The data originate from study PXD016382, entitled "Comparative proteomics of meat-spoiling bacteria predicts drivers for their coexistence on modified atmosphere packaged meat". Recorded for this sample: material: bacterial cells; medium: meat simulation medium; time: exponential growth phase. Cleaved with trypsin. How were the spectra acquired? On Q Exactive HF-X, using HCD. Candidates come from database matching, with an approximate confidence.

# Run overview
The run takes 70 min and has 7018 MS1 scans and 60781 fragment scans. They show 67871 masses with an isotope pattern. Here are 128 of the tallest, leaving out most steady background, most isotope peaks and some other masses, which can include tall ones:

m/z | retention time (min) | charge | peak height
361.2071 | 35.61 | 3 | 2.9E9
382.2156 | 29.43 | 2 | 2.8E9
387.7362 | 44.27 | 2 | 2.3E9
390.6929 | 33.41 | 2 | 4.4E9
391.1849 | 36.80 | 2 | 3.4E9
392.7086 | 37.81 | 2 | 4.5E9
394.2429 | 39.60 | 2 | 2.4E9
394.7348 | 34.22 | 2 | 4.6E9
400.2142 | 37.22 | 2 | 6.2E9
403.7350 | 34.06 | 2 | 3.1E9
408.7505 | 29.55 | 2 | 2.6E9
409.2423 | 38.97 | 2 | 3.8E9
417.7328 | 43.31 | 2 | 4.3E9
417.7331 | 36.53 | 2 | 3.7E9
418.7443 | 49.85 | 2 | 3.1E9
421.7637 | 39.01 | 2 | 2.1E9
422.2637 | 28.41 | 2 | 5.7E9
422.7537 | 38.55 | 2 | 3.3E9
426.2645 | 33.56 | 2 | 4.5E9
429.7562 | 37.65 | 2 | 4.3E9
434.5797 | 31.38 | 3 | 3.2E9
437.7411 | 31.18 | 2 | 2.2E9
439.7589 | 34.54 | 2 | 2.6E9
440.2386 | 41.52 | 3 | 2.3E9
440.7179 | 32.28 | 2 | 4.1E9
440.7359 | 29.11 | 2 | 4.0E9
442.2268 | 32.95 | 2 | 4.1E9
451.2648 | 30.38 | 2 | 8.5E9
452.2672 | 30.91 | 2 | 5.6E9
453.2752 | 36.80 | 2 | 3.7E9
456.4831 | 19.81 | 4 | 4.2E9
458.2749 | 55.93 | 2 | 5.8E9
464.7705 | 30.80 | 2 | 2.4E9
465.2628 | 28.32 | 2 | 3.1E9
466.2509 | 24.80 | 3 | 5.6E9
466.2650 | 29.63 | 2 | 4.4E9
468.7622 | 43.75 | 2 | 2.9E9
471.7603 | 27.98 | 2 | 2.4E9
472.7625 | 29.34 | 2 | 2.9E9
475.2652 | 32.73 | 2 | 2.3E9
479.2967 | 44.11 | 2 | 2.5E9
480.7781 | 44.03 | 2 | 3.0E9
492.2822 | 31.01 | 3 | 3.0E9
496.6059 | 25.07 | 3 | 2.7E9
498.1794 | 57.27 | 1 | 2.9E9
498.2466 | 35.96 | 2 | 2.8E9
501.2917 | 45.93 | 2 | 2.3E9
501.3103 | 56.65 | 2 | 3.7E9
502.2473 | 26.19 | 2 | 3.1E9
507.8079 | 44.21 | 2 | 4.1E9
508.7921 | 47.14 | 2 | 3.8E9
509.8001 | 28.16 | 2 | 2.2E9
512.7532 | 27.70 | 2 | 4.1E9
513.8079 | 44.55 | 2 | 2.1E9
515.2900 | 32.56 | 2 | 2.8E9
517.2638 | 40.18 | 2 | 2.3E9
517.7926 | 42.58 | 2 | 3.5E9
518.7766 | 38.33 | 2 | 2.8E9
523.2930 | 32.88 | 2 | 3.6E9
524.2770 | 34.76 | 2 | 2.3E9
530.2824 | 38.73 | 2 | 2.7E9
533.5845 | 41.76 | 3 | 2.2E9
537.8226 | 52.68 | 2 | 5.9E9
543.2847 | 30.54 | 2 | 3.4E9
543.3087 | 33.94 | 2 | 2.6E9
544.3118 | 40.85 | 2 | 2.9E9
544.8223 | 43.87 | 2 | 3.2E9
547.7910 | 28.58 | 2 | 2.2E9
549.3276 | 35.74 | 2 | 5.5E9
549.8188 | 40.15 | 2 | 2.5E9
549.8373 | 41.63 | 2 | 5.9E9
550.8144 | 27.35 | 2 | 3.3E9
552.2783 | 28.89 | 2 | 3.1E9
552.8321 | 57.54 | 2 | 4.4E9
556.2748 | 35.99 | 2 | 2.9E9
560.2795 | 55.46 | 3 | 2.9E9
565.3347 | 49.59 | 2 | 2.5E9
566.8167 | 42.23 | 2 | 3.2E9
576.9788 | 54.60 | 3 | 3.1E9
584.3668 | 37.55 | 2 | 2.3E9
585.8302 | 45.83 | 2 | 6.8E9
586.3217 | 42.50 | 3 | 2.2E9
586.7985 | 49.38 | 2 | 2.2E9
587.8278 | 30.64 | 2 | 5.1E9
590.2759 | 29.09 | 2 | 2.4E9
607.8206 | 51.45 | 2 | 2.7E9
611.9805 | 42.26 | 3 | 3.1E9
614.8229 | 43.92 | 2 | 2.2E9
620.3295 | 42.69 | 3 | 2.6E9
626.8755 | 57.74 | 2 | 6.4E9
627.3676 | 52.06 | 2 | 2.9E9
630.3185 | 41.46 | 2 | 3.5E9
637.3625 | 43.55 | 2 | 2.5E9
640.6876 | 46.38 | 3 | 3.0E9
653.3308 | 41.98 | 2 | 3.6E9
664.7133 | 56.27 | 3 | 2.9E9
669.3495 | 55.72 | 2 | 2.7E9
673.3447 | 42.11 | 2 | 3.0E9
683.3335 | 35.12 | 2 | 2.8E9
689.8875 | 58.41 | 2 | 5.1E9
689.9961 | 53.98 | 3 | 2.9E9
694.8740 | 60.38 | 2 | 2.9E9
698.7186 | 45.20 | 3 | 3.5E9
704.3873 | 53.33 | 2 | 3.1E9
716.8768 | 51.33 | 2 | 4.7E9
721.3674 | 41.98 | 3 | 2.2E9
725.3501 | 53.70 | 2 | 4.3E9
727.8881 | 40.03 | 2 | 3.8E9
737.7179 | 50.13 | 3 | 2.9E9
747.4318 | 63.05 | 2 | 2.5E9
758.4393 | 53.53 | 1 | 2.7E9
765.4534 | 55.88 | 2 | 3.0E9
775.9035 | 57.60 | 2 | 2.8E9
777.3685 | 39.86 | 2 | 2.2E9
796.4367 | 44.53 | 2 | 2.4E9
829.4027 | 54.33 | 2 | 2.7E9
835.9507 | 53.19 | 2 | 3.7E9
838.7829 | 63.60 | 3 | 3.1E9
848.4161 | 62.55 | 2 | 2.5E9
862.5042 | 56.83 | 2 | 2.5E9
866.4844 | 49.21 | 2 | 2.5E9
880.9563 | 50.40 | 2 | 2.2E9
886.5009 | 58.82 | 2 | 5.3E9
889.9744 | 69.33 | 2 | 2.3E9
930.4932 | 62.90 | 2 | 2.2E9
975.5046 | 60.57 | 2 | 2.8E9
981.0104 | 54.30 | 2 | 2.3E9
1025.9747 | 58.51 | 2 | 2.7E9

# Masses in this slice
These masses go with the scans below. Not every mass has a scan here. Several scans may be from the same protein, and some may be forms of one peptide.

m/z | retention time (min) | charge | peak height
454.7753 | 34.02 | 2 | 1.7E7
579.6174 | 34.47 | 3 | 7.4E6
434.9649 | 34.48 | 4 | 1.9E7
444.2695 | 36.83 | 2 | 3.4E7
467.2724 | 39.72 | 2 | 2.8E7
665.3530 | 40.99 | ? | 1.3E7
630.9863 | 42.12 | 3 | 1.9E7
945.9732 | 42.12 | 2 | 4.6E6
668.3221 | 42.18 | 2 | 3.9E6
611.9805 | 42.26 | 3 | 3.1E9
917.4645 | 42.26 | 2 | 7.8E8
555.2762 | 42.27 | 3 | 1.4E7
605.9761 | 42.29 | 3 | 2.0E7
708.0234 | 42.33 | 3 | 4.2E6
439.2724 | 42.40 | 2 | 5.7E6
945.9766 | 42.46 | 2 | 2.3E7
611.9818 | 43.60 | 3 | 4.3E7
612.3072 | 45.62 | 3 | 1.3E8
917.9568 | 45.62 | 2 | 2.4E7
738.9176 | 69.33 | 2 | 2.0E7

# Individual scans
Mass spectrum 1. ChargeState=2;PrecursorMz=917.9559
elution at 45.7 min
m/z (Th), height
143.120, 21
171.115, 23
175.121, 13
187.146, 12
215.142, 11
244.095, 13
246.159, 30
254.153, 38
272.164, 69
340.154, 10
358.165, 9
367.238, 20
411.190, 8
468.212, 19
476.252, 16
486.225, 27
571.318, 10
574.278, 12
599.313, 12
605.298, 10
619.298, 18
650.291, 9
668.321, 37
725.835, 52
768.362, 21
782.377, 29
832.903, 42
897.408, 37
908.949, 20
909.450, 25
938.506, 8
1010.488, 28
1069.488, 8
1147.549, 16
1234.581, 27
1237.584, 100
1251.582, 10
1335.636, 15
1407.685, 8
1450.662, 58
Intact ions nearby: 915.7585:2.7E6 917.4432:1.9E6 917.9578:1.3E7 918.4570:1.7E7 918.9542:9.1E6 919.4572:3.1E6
Candidates, best first:
#1 GITIN[Deamidated]TSHIEYETEAR 99%
Explained peaks: [(143.120, "a2"), (171.115, "b2"), (175.121, "y1"), (187.146, "internal-IT-CO"), (215.142, "internal-IT"), (246.159, "y2"), (254.153, "b3-H2O"), (272.164, "b3"), (367.238, "b4-H2O"), (476.252, "y4"), (574.278, "y9^2+"), (605.298, "y5"), (668.321, "y11^2+"), (725.835, "y12^2+"), (768.362, "y6"), (782.377, "y13^2+"), (832.903, "y14^2+"), (897.408, "y7"), (908.949, "precursor-H2O^2+"), (909.450, "precursor-NH3^2+"), (938.506, "b9"), (1010.488, "y8"), (1147.549, "y9"), (1234.581, "y10"), (1335.636, "y11"), (1450.662, "y12")]

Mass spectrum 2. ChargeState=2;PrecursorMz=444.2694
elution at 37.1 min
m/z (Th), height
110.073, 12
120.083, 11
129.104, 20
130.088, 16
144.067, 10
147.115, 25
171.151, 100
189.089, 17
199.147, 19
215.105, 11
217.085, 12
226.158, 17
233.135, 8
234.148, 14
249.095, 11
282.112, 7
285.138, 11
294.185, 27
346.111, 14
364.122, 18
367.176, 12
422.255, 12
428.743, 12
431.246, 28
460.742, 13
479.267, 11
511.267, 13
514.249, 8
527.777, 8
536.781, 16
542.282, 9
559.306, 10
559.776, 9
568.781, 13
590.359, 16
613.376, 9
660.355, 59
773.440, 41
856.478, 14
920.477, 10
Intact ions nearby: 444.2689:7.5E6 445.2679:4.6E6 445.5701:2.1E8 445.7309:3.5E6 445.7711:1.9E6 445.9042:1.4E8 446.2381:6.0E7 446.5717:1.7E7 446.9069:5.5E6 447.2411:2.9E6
Candidates, best first:
#1 T[Dehydrated]TLTAAISK 20%
#2 TT[Dehydrated]LTAAISK 20%
Explained peaks, taking the likeliest candidate: [(130.088, "y1-NH3"), (147.115, "y1"), (234.148, "y2"), (590.359, "y6")]

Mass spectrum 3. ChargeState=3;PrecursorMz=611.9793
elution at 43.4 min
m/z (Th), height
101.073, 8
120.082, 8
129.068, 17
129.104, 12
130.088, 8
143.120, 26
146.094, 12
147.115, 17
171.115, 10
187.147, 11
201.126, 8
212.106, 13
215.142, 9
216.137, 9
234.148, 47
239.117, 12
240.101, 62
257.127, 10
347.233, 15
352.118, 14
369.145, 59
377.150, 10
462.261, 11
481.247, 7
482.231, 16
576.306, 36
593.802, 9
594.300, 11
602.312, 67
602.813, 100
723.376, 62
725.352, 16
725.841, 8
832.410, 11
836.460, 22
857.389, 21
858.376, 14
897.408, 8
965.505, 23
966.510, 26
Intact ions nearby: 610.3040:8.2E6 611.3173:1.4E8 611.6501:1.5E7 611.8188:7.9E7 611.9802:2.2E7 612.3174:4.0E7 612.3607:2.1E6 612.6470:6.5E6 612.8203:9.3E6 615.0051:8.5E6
Compared with scan 1, the neutral mass is about 0.98 Da lighter. Shared peaks include that scan's b2 and y7. Shifted by that mass, divided by the ion's charge: that scan's y14^2+ to 832.410.
Candidates, best first:
#1 GITINTSHIEYETEAR 60%
Explained peaks: [(143.120, "a2"), (171.115, "b2"), (832.410, "y14^2+"), (897.408, "y7")]

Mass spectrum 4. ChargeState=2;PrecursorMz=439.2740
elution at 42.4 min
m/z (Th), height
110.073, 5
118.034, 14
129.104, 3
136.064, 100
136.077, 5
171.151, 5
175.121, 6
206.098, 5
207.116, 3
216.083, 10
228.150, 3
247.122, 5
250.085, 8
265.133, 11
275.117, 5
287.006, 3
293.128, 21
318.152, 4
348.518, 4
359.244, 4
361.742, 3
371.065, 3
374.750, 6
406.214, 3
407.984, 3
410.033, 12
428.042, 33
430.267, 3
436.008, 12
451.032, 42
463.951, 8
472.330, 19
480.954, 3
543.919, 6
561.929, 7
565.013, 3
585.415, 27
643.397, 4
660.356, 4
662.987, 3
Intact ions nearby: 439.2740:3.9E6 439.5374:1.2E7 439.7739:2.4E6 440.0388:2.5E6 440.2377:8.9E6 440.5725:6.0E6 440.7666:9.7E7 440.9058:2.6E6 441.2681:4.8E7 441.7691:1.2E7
Candidates, best first:
#1 [Delta:H(2)C(2)]-EHILLAR 75%
Explained peaks: [(110.073, "immonium H"), (175.121, "y1"), (228.150, "y2-H2O"), (265.133, "a2"), (275.117, "b2-H2O"), (293.128, "b2"), (359.244, "y3"), (361.742, "y6^2+"), (406.214, "b3"), (430.267, "precursor-H2O^2+"), (472.330, "y4"), (585.415, "y5")]

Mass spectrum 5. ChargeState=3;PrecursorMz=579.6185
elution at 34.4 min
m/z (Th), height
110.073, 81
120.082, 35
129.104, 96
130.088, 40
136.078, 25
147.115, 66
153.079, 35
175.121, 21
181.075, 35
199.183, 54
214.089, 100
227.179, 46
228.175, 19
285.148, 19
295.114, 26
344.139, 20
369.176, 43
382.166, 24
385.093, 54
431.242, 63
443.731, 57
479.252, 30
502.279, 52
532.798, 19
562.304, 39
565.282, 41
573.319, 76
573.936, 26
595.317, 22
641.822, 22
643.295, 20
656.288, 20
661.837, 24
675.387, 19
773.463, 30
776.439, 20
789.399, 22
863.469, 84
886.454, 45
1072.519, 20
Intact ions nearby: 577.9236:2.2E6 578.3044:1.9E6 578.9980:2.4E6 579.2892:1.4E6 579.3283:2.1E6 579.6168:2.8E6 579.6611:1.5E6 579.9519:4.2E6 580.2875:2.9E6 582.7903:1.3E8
Candidates, best first:
#1 [Carbamyl]-HYAHIDAPGHADYVK 85%
Explained peaks: [(110.073, "immonium H"), (129.104, "y1-H2O"), (130.088, "y1-NH3"), (136.078, "immonium Y"), (147.115, "y1"), (153.079, "a1"), (181.075, "b1"), (228.175, "y2-H2O"), (344.139, "b2"), (443.731, "y8^2+"), (479.252, "y9^2+"), (573.936, "precursor-NH3^3+"), (595.317, "y5"), (661.837, "y12^2+"), (789.399, "y7"), (886.454, "y8"), (1072.519, "y10")]

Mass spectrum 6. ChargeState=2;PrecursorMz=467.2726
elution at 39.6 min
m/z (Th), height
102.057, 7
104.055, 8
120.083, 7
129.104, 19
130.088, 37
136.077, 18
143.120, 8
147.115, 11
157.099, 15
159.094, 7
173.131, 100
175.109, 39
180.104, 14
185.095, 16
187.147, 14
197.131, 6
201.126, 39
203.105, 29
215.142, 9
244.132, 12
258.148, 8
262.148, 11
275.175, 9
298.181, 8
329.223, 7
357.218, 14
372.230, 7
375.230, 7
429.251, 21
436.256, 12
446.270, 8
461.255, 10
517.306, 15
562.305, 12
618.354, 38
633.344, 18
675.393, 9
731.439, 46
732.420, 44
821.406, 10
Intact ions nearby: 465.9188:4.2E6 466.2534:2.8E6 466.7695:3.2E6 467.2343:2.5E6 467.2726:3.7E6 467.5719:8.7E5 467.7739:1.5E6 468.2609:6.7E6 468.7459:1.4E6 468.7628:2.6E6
Candidates, best first:
#1 TTLTAAIS[Formyl]K 90%
Explained peaks: [(129.104, "y1-H2O"), (130.088, "y1-NH3"), (147.115, "y1"), (175.109, "a2"), (185.095, "b2-H2O"), (203.105, "b2"), (244.132, "y2-H2O"), (298.181, "b3-H2O"), (357.218, "y3-H2O"), (375.230, "y3"), (446.270, "y4"), (517.306, "y5"), (618.354, "y6"), (731.439, "y7")]

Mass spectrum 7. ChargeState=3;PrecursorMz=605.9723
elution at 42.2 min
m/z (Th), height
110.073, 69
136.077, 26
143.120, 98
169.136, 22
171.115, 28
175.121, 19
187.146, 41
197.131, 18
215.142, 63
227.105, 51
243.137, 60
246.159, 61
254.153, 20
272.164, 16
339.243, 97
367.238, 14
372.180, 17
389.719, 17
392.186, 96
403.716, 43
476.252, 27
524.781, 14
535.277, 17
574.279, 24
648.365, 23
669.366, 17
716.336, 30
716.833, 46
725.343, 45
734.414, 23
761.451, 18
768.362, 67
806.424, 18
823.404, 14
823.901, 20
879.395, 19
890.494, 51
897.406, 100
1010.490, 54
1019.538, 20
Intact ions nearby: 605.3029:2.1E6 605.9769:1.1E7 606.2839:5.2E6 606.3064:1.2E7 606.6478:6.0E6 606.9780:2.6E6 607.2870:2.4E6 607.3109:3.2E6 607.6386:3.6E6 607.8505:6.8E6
Compared with scan 1, the neutral mass is about 19.00 Da lighter. Recurring here: that scan's b3, y1, y2, y4, y6, y7, y8 and y9^2+. Moved by the same mass, divided by the ion's charge: scan 1's y12^2+ to 716.336, y14^2+ to 823.404.
Candidates, best first:
#1 GITINT[Dehydrated]SHIEYETEAR 50%
#2 GITINTS[Dehydrated]HIEYETEAR 35%
Explained peaks, taking the likeliest candidate: [(110.073, "immonium H"), (136.077, "immonium Y"), (143.120, "a2"), (171.115, "b2"), (175.121, "y1"), (187.146, "internal-IT-CO"), (197.131, "internal-IT-H2O"), (215.142, "internal-IT"), (243.137, "internal-IE"), (246.159, "y2"), (254.153, "b3-H2O"), (272.164, "b3"), (367.238, "b4-H2O"), (403.716, "b8^2+"), (476.252, "y4"), (524.781, "b10^2+"), (574.279, "y9^2+"), (669.366, "b7"), (716.336, "y12^2+"), (716.833, "y12^2+ iso1"), (768.362, "y6"), (806.424, "b8"), (823.404, "y14^2+"), (823.901, "y14^2+ iso1"), (879.395, "y7-H2O"), (897.406, "y7"), (1010.490, "y8")]

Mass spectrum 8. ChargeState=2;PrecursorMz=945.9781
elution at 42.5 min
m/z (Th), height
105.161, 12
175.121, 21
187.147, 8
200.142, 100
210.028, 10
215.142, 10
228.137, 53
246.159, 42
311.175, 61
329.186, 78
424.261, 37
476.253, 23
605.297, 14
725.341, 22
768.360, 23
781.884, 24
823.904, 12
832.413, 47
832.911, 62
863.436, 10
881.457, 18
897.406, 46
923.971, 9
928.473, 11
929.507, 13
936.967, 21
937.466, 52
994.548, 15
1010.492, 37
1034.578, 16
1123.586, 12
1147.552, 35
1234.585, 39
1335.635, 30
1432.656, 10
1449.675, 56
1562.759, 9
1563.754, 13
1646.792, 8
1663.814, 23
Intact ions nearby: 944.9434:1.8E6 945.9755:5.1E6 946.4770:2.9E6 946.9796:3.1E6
Relative to scan 1, the neutral mass is about 56.04 Da heavier. The peaks in common include scan 1's y4, y5, y6, y7, y8, y9, y10 and y11. Moved by the same mass: scan 1's b9 to 994.548.
Candidates, best first:
#1 [Carbamidomethyl]-GITINTSHIEYETEAR 70%
Explained peaks: [(175.121, "y1"), (187.147, "internal-IT-CO"), (200.142, "a2"), (215.142, "internal-IT"), (228.137, "b2"), (246.159, "y2"), (311.175, "b3-H2O"), (329.186, "b3"), (424.261, "b4-H2O"), (476.253, "y4"), (605.297, "y5"), (725.341, "y12^2+"), (768.360, "y6"), (781.884, "y13^2+"), (823.904, "y14-NH3^2+"), (832.413, "y14^2+"), (832.911, "y14^2+ iso1"), (881.457, "b8"), (897.406, "y7"), (936.967, "precursor-H2O^2+"), (937.466, "precursor-NH3^2+"), (994.548, "b9"), (1010.492, "y8"), (1123.586, "b10"), (1147.552, "y9"), (1234.585, "y10"), (1335.635, "y11"), (1432.656, "y12-NH3"), (1449.675, "y12"), (1562.759, "y13"), (1563.754, "y13 iso1"), (1646.792, "y14-NH3"), (1663.814, "y14")]

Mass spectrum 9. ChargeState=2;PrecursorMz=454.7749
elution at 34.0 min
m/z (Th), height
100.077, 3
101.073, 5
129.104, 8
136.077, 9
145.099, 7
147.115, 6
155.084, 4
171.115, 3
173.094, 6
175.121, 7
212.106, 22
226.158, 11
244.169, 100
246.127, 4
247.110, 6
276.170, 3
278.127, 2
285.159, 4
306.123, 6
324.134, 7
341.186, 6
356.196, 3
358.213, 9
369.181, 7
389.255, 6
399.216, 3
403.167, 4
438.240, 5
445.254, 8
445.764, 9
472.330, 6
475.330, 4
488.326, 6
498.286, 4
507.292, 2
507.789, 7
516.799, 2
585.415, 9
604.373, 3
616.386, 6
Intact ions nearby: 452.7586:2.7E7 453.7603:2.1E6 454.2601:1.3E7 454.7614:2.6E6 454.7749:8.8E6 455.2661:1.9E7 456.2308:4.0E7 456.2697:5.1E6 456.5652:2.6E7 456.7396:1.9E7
Candidates, best first: no reliable match

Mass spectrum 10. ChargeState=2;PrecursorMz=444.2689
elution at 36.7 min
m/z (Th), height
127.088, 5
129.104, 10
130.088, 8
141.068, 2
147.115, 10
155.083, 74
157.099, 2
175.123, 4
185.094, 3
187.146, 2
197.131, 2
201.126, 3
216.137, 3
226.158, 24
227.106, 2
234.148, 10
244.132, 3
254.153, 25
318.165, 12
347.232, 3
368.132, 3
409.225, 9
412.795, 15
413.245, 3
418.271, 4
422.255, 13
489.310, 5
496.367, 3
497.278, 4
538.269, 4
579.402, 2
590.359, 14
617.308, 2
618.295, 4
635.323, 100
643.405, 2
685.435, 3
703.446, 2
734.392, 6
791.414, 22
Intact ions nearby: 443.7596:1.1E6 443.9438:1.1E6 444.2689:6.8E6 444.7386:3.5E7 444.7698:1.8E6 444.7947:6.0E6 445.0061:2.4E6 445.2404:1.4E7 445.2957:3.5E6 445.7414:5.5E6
Candidates, best first:
#1 TT[Dehydrated]LTAAISK 45%
#2 T[Dehydrated]TLTAAISK 45%
Explained peaks, taking the likeliest candidate: [(129.104, "y1-H2O"), (130.088, "y1-NH3"), (147.115, "y1"), (157.099, "a2"), (185.094, "b2"), (201.126, "y4-NH3^2+"), (216.137, "y2-H2O"), (234.148, "y2"), (347.232, "y3"), (418.271, "y4"), (489.310, "y5"), (590.359, "y6"), (685.435, "y7-H2O"), (703.446, "y7")]

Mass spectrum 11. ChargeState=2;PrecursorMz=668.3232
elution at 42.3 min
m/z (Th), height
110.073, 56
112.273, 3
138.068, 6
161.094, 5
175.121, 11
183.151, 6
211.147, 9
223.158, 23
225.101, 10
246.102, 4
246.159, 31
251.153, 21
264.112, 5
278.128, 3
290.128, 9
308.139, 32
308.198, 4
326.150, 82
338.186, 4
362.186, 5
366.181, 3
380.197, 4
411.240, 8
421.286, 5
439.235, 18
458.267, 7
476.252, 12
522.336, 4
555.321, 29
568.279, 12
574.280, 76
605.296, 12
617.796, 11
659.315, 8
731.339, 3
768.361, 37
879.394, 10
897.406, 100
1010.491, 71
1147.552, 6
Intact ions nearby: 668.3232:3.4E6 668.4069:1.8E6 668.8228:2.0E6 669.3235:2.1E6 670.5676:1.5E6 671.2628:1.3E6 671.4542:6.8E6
Against scan 1, this peptide measures about 499.27 Da lighter. Recurring here: scan 1's y2, y4, y5, y6, y7, y8, y9 and y9^2+. Moved by the same mass: that scan's b9 to 439.235 (b4 here).
Candidates, best first:
#1 TSHIEYETEAR 99%
Explained peaks: [(110.073, "immonium H"), (161.094, "a2"), (175.121, "y1"), (223.158, "internal-HI-CO"), (225.101, "internal-SH"), (246.159, "y2"), (251.153, "internal-HI"), (308.139, "b3-H2O"), (326.150, "b3"), (338.186, "internal-SHI"), (362.186, "internal-HIE-H2O"), (380.197, "internal-HIE"), (411.240, "a4"), (439.235, "b4"), (476.252, "y4"), (568.279, "b5"), (574.280, "y9^2+"), (605.296, "y5"), (617.796, "y10^2+"), (659.315, "precursor-H2O^2+"), (731.339, "b6"), (768.361, "y6"), (879.394, "y7-H2O"), (897.406, "y7"), (1010.491, "y8"), (1147.552, "y9")]

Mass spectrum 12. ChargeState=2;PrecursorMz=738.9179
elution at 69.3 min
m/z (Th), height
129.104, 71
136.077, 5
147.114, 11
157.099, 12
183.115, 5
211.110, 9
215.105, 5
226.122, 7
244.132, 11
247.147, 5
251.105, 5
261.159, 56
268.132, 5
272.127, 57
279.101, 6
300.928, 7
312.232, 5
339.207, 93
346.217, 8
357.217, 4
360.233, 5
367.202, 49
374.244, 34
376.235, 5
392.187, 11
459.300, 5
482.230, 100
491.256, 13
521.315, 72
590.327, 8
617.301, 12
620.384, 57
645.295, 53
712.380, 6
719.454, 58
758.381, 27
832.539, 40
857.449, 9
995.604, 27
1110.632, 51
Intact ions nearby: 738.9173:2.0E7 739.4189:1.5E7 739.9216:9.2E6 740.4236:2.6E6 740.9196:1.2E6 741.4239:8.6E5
Candidates, best first:
#1 [Gln->pyro-Glu]-QVGVDYLVVFLNK 99%
Explained peaks: [(129.104, "y1-H2O"), (136.077, "immonium Y"), (147.114, "y1"), (157.099, "internal-VG"), (183.115, "a2"), (211.110, "b2"), (215.105, "internal-VD"), (244.132, "y2-NH3"), (247.147, "internal-VF"), (251.105, "b3-NH3"), (261.159, "y2"), (268.132, "b3"), (272.127, "internal-GVD"), (279.101, "internal-DY"), (312.232, "internal-LVV"), (339.207, "a4"), (346.217, "internal-VVF"), (357.217, "y3-NH3"), (360.233, "y6^2+"), (367.202, "b4"), (374.244, "y3"), (392.187, "internal-DYL"), (459.300, "internal-LVVF"), (482.230, "b5"), (491.256, "internal-VDYL"), (521.315, "y4"), (617.301, "a6"), (620.384, "y5"), (645.295, "b6"), (719.454, "y6"), (758.381, "b7"), (832.539, "y7"), (857.449, "b8"), (995.604, "y8"), (1110.632, "y9")]

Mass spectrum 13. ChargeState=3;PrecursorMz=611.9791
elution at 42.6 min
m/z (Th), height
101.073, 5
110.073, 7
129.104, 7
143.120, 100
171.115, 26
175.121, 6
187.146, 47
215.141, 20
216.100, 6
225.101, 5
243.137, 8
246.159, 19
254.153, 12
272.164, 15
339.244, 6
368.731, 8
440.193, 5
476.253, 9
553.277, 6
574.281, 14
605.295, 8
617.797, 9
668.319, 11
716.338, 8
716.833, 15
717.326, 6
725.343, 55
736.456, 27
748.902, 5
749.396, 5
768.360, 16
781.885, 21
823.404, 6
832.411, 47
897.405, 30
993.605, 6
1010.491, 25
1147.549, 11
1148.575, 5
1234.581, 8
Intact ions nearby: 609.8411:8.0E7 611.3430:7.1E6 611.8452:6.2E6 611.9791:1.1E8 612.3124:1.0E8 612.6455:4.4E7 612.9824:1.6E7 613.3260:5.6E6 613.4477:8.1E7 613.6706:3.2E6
Against scan 1, this peptide measures about 0.98 Da lighter. Shared peaks include scan 1's y5, y6, y7, y8, y9, y9^2+, y10 and y11^2+. Shifted by that mass, divided by the ion's charge: that scan's y12^2+ to 725.343, y13^2+ to 781.885, y14^2+ to 832.411.
Candidates, best first:
#1 GITINTSHIEYETEAR 99%
Explained peaks: [(110.073, "immonium H"), (143.120, "a2"), (171.115, "b2"), (175.121, "y1"), (187.146, "internal-IT-CO"), (215.141, "internal-IT"), (216.100, "internal-NT"), (225.101, "internal-SH"), (243.137, "internal-IE"), (246.159, "y2"), (254.153, "b3-H2O"), (272.164, "b3"), (440.193, "internal-NTSH"), (476.253, "y4"), (574.281, "y9^2+"), (605.295, "y5"), (617.797, "y10^2+"), (668.319, "y11^2+"), (716.338, "y12-H2O^2+"), (716.833, "y12-NH3^2+"), (725.343, "y12^2+"), (768.360, "y6"), (781.885, "y13^2+"), (823.404, "y14-H2O^2+"), (832.411, "y14^2+"), (897.405, "y7"), (1010.491, "y8"), (1147.549, "y9"), (1234.581, "y10")]

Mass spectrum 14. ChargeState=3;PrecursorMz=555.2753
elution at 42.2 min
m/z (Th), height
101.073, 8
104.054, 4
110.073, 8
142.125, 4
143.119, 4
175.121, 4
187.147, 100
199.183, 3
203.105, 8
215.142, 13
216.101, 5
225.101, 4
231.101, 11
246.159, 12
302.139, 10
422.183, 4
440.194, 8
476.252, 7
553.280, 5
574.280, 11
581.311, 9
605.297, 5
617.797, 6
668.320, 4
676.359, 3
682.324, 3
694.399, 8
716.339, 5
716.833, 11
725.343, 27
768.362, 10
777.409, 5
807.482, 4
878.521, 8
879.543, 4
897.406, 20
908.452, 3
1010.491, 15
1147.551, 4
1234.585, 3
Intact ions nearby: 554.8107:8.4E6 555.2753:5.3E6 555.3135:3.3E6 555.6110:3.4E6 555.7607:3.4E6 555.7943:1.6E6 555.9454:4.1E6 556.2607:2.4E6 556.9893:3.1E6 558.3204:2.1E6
Compared with scan 13, the neutral mass is about 170.11 Da lighter. The two peak together, so the shorter may have broken off the longer in the ion source. Shared peaks include that scan's y7, y8, y9, y9^2+, y10, y10^2+, y11^2+ and y12^2+.
Candidates, best first:
#1 TINTSHIEYETEAR 99%
Explained peaks: [(110.073, "immonium H"), (175.121, "y1"), (187.147, "a2"), (203.105, "internal-ET-CO"), (215.142, "b2"), (216.101, "internal-NT"), (225.101, "internal-SH"), (231.101, "internal-ET"), (246.159, "y2"), (302.139, "internal-TEA"), (440.194, "internal-NTSH"), (476.252, "y4"), (574.280, "y9^2+"), (605.297, "y5"), (617.797, "y10^2+"), (668.320, "y11^2+"), (716.339, "y12-H2O^2+"), (716.833, "y12-NH3^2+"), (725.343, "y12^2+"), (768.362, "y6"), (897.406, "y7"), (1010.491, "y8"), (1147.551, "y9"), (1234.585, "y10")]

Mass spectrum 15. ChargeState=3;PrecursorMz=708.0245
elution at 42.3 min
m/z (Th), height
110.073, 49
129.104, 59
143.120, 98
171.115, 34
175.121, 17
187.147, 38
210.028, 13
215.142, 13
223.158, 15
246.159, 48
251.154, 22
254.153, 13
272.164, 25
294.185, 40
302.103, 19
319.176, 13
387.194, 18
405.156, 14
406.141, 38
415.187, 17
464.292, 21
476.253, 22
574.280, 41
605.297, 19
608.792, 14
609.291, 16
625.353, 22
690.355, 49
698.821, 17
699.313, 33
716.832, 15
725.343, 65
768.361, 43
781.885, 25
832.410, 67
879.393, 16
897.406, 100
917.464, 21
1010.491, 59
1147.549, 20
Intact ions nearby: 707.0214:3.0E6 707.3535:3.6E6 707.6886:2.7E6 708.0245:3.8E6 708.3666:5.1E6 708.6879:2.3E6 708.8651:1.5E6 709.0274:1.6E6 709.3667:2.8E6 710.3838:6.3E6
Candidates, best first:
#1 ERGITINTSHIEYETEAR via the M+3 peak 90%
Explained peaks: [(110.073, "immonium H"), (143.120, "internal-GI-CO"), (171.115, "internal-GI"), (175.121, "y1"), (187.147, "internal-IT-CO"), (215.142, "internal-IT"), (223.158, "internal-HI-CO"), (246.159, "y2"), (251.154, "internal-HI"), (254.153, "internal-GIT-H2O"), (272.164, "internal-GIT"), (476.253, "y4"), (574.280, "y9^2+"), (605.297, "y5"), (608.792, "y10-H2O^2+"), (609.291, "y10-H2O^2+ iso1"), (716.832, "y12-NH3^2+"), (725.343, "y12^2+"), (768.361, "y6"), (781.885, "y13^2+"), (832.410, "y14^2+"), (879.393, "y7-H2O"), (897.406, "y7"), (917.464, "y16^2+"), (1010.491, "y8"), (1147.549, "y9")]

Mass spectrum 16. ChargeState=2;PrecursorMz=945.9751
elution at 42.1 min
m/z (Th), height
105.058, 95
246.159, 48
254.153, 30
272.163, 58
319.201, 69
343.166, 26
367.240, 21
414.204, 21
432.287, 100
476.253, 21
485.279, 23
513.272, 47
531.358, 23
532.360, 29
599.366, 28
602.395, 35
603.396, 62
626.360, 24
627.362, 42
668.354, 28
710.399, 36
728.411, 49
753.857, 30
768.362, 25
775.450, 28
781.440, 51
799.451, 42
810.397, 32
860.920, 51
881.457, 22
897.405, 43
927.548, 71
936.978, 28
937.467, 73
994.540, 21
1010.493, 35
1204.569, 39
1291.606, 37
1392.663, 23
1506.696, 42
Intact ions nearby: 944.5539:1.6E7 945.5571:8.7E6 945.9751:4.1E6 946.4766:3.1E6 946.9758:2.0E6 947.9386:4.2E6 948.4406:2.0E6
Against scan 13, the neutral mass is about 57.02 Da heavier. Recurring here: that scan's b3, y2, y4, y6, y7 and y8. Moved by the same mass, divided by the ion's charge: that scan's y9 to 1204.569, y10 to 1291.606, y12^2+ to 753.857, y13^2+ to 810.397, y14^2+ to 860.920.
Candidates, best first:
#1 GITINTSH[Carbamidomethyl]IEYETEAR 90%
Explained peaks: [(246.159, "y2"), (254.153, "b3-H2O"), (272.163, "b3"), (367.240, "b4-H2O"), (476.253, "y4"), (753.857, "y12^2+"), (768.362, "y6"), (810.397, "y13^2+"), (860.920, "y14^2+"), (881.457, "b8"), (897.405, "y7"), (937.467, "precursor-NH3^2+"), (994.540, "b9"), (1010.493, "y8"), (1204.569, "y9"), (1291.606, "y10"), (1392.663, "y11"), (1506.696, "y12")]

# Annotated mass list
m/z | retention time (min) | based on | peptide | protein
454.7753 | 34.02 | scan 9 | unknown | -
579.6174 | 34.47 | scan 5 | [Carbamyl]-HYAHIDAPGHADYVK | tuf
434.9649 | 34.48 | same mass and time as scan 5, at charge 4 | [Carbamyl]-HYAHIDAPGHADYVK | tuf
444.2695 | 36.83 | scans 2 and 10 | TT[Dehydrated]LTAAISK (site uncertain) | tuf
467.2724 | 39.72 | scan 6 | TTLTAAIS[Formyl]K | tuf
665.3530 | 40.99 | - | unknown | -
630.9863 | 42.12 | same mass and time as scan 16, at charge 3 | GITINTSH[Carbamidomethyl]IEYETEAR | tuf
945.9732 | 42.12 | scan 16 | GITINTSH[Carbamidomethyl]IEYETEAR | tuf
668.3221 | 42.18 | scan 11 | TSHIEYETEAR | tuf
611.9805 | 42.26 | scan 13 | GITINTSHIEYETEAR | tuf
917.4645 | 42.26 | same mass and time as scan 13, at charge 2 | GITINTSHIEYETEAR | tuf
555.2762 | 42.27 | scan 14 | TINTSHIEYETEAR | tuf
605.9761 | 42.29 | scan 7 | GITINT[Dehydrated]SHIEYETEAR (site uncertain) | tuf
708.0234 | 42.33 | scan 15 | ERGITINTSHIEYETEAR via the M+3 peak | tuf
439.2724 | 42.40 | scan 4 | [Delta:H(2)C(2)]-EHILLAR (uncertain) | tuf, if the peptide is right
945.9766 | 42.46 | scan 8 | [Carbamidomethyl]-GITINTSHIEYETEAR (uncertain) | tuf, if the peptide is right
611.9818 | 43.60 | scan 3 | GITINTSHIEYETEAR (uncertain) | tuf, if the peptide is right
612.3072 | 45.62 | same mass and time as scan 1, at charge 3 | GITIN[Deamidated]TSHIEYETEAR | tuf
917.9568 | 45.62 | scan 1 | GITIN[Deamidated]TSHIEYETEAR | tuf
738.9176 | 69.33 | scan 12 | [Gln->pyro-Glu]-QVGVDYLVVFLNK | tuf

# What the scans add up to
- Scans 1, 5, 6, 7, 10, 11, 12, 13, 14, 15 and 16: 7 peptides of Elongation factor Tu (tuf, A0AB35FZS1). These scans cover residues 26-34, 58-90 and 125-137 of its 395 residues. Scans 2, 3, 4 and 8 may belong here too.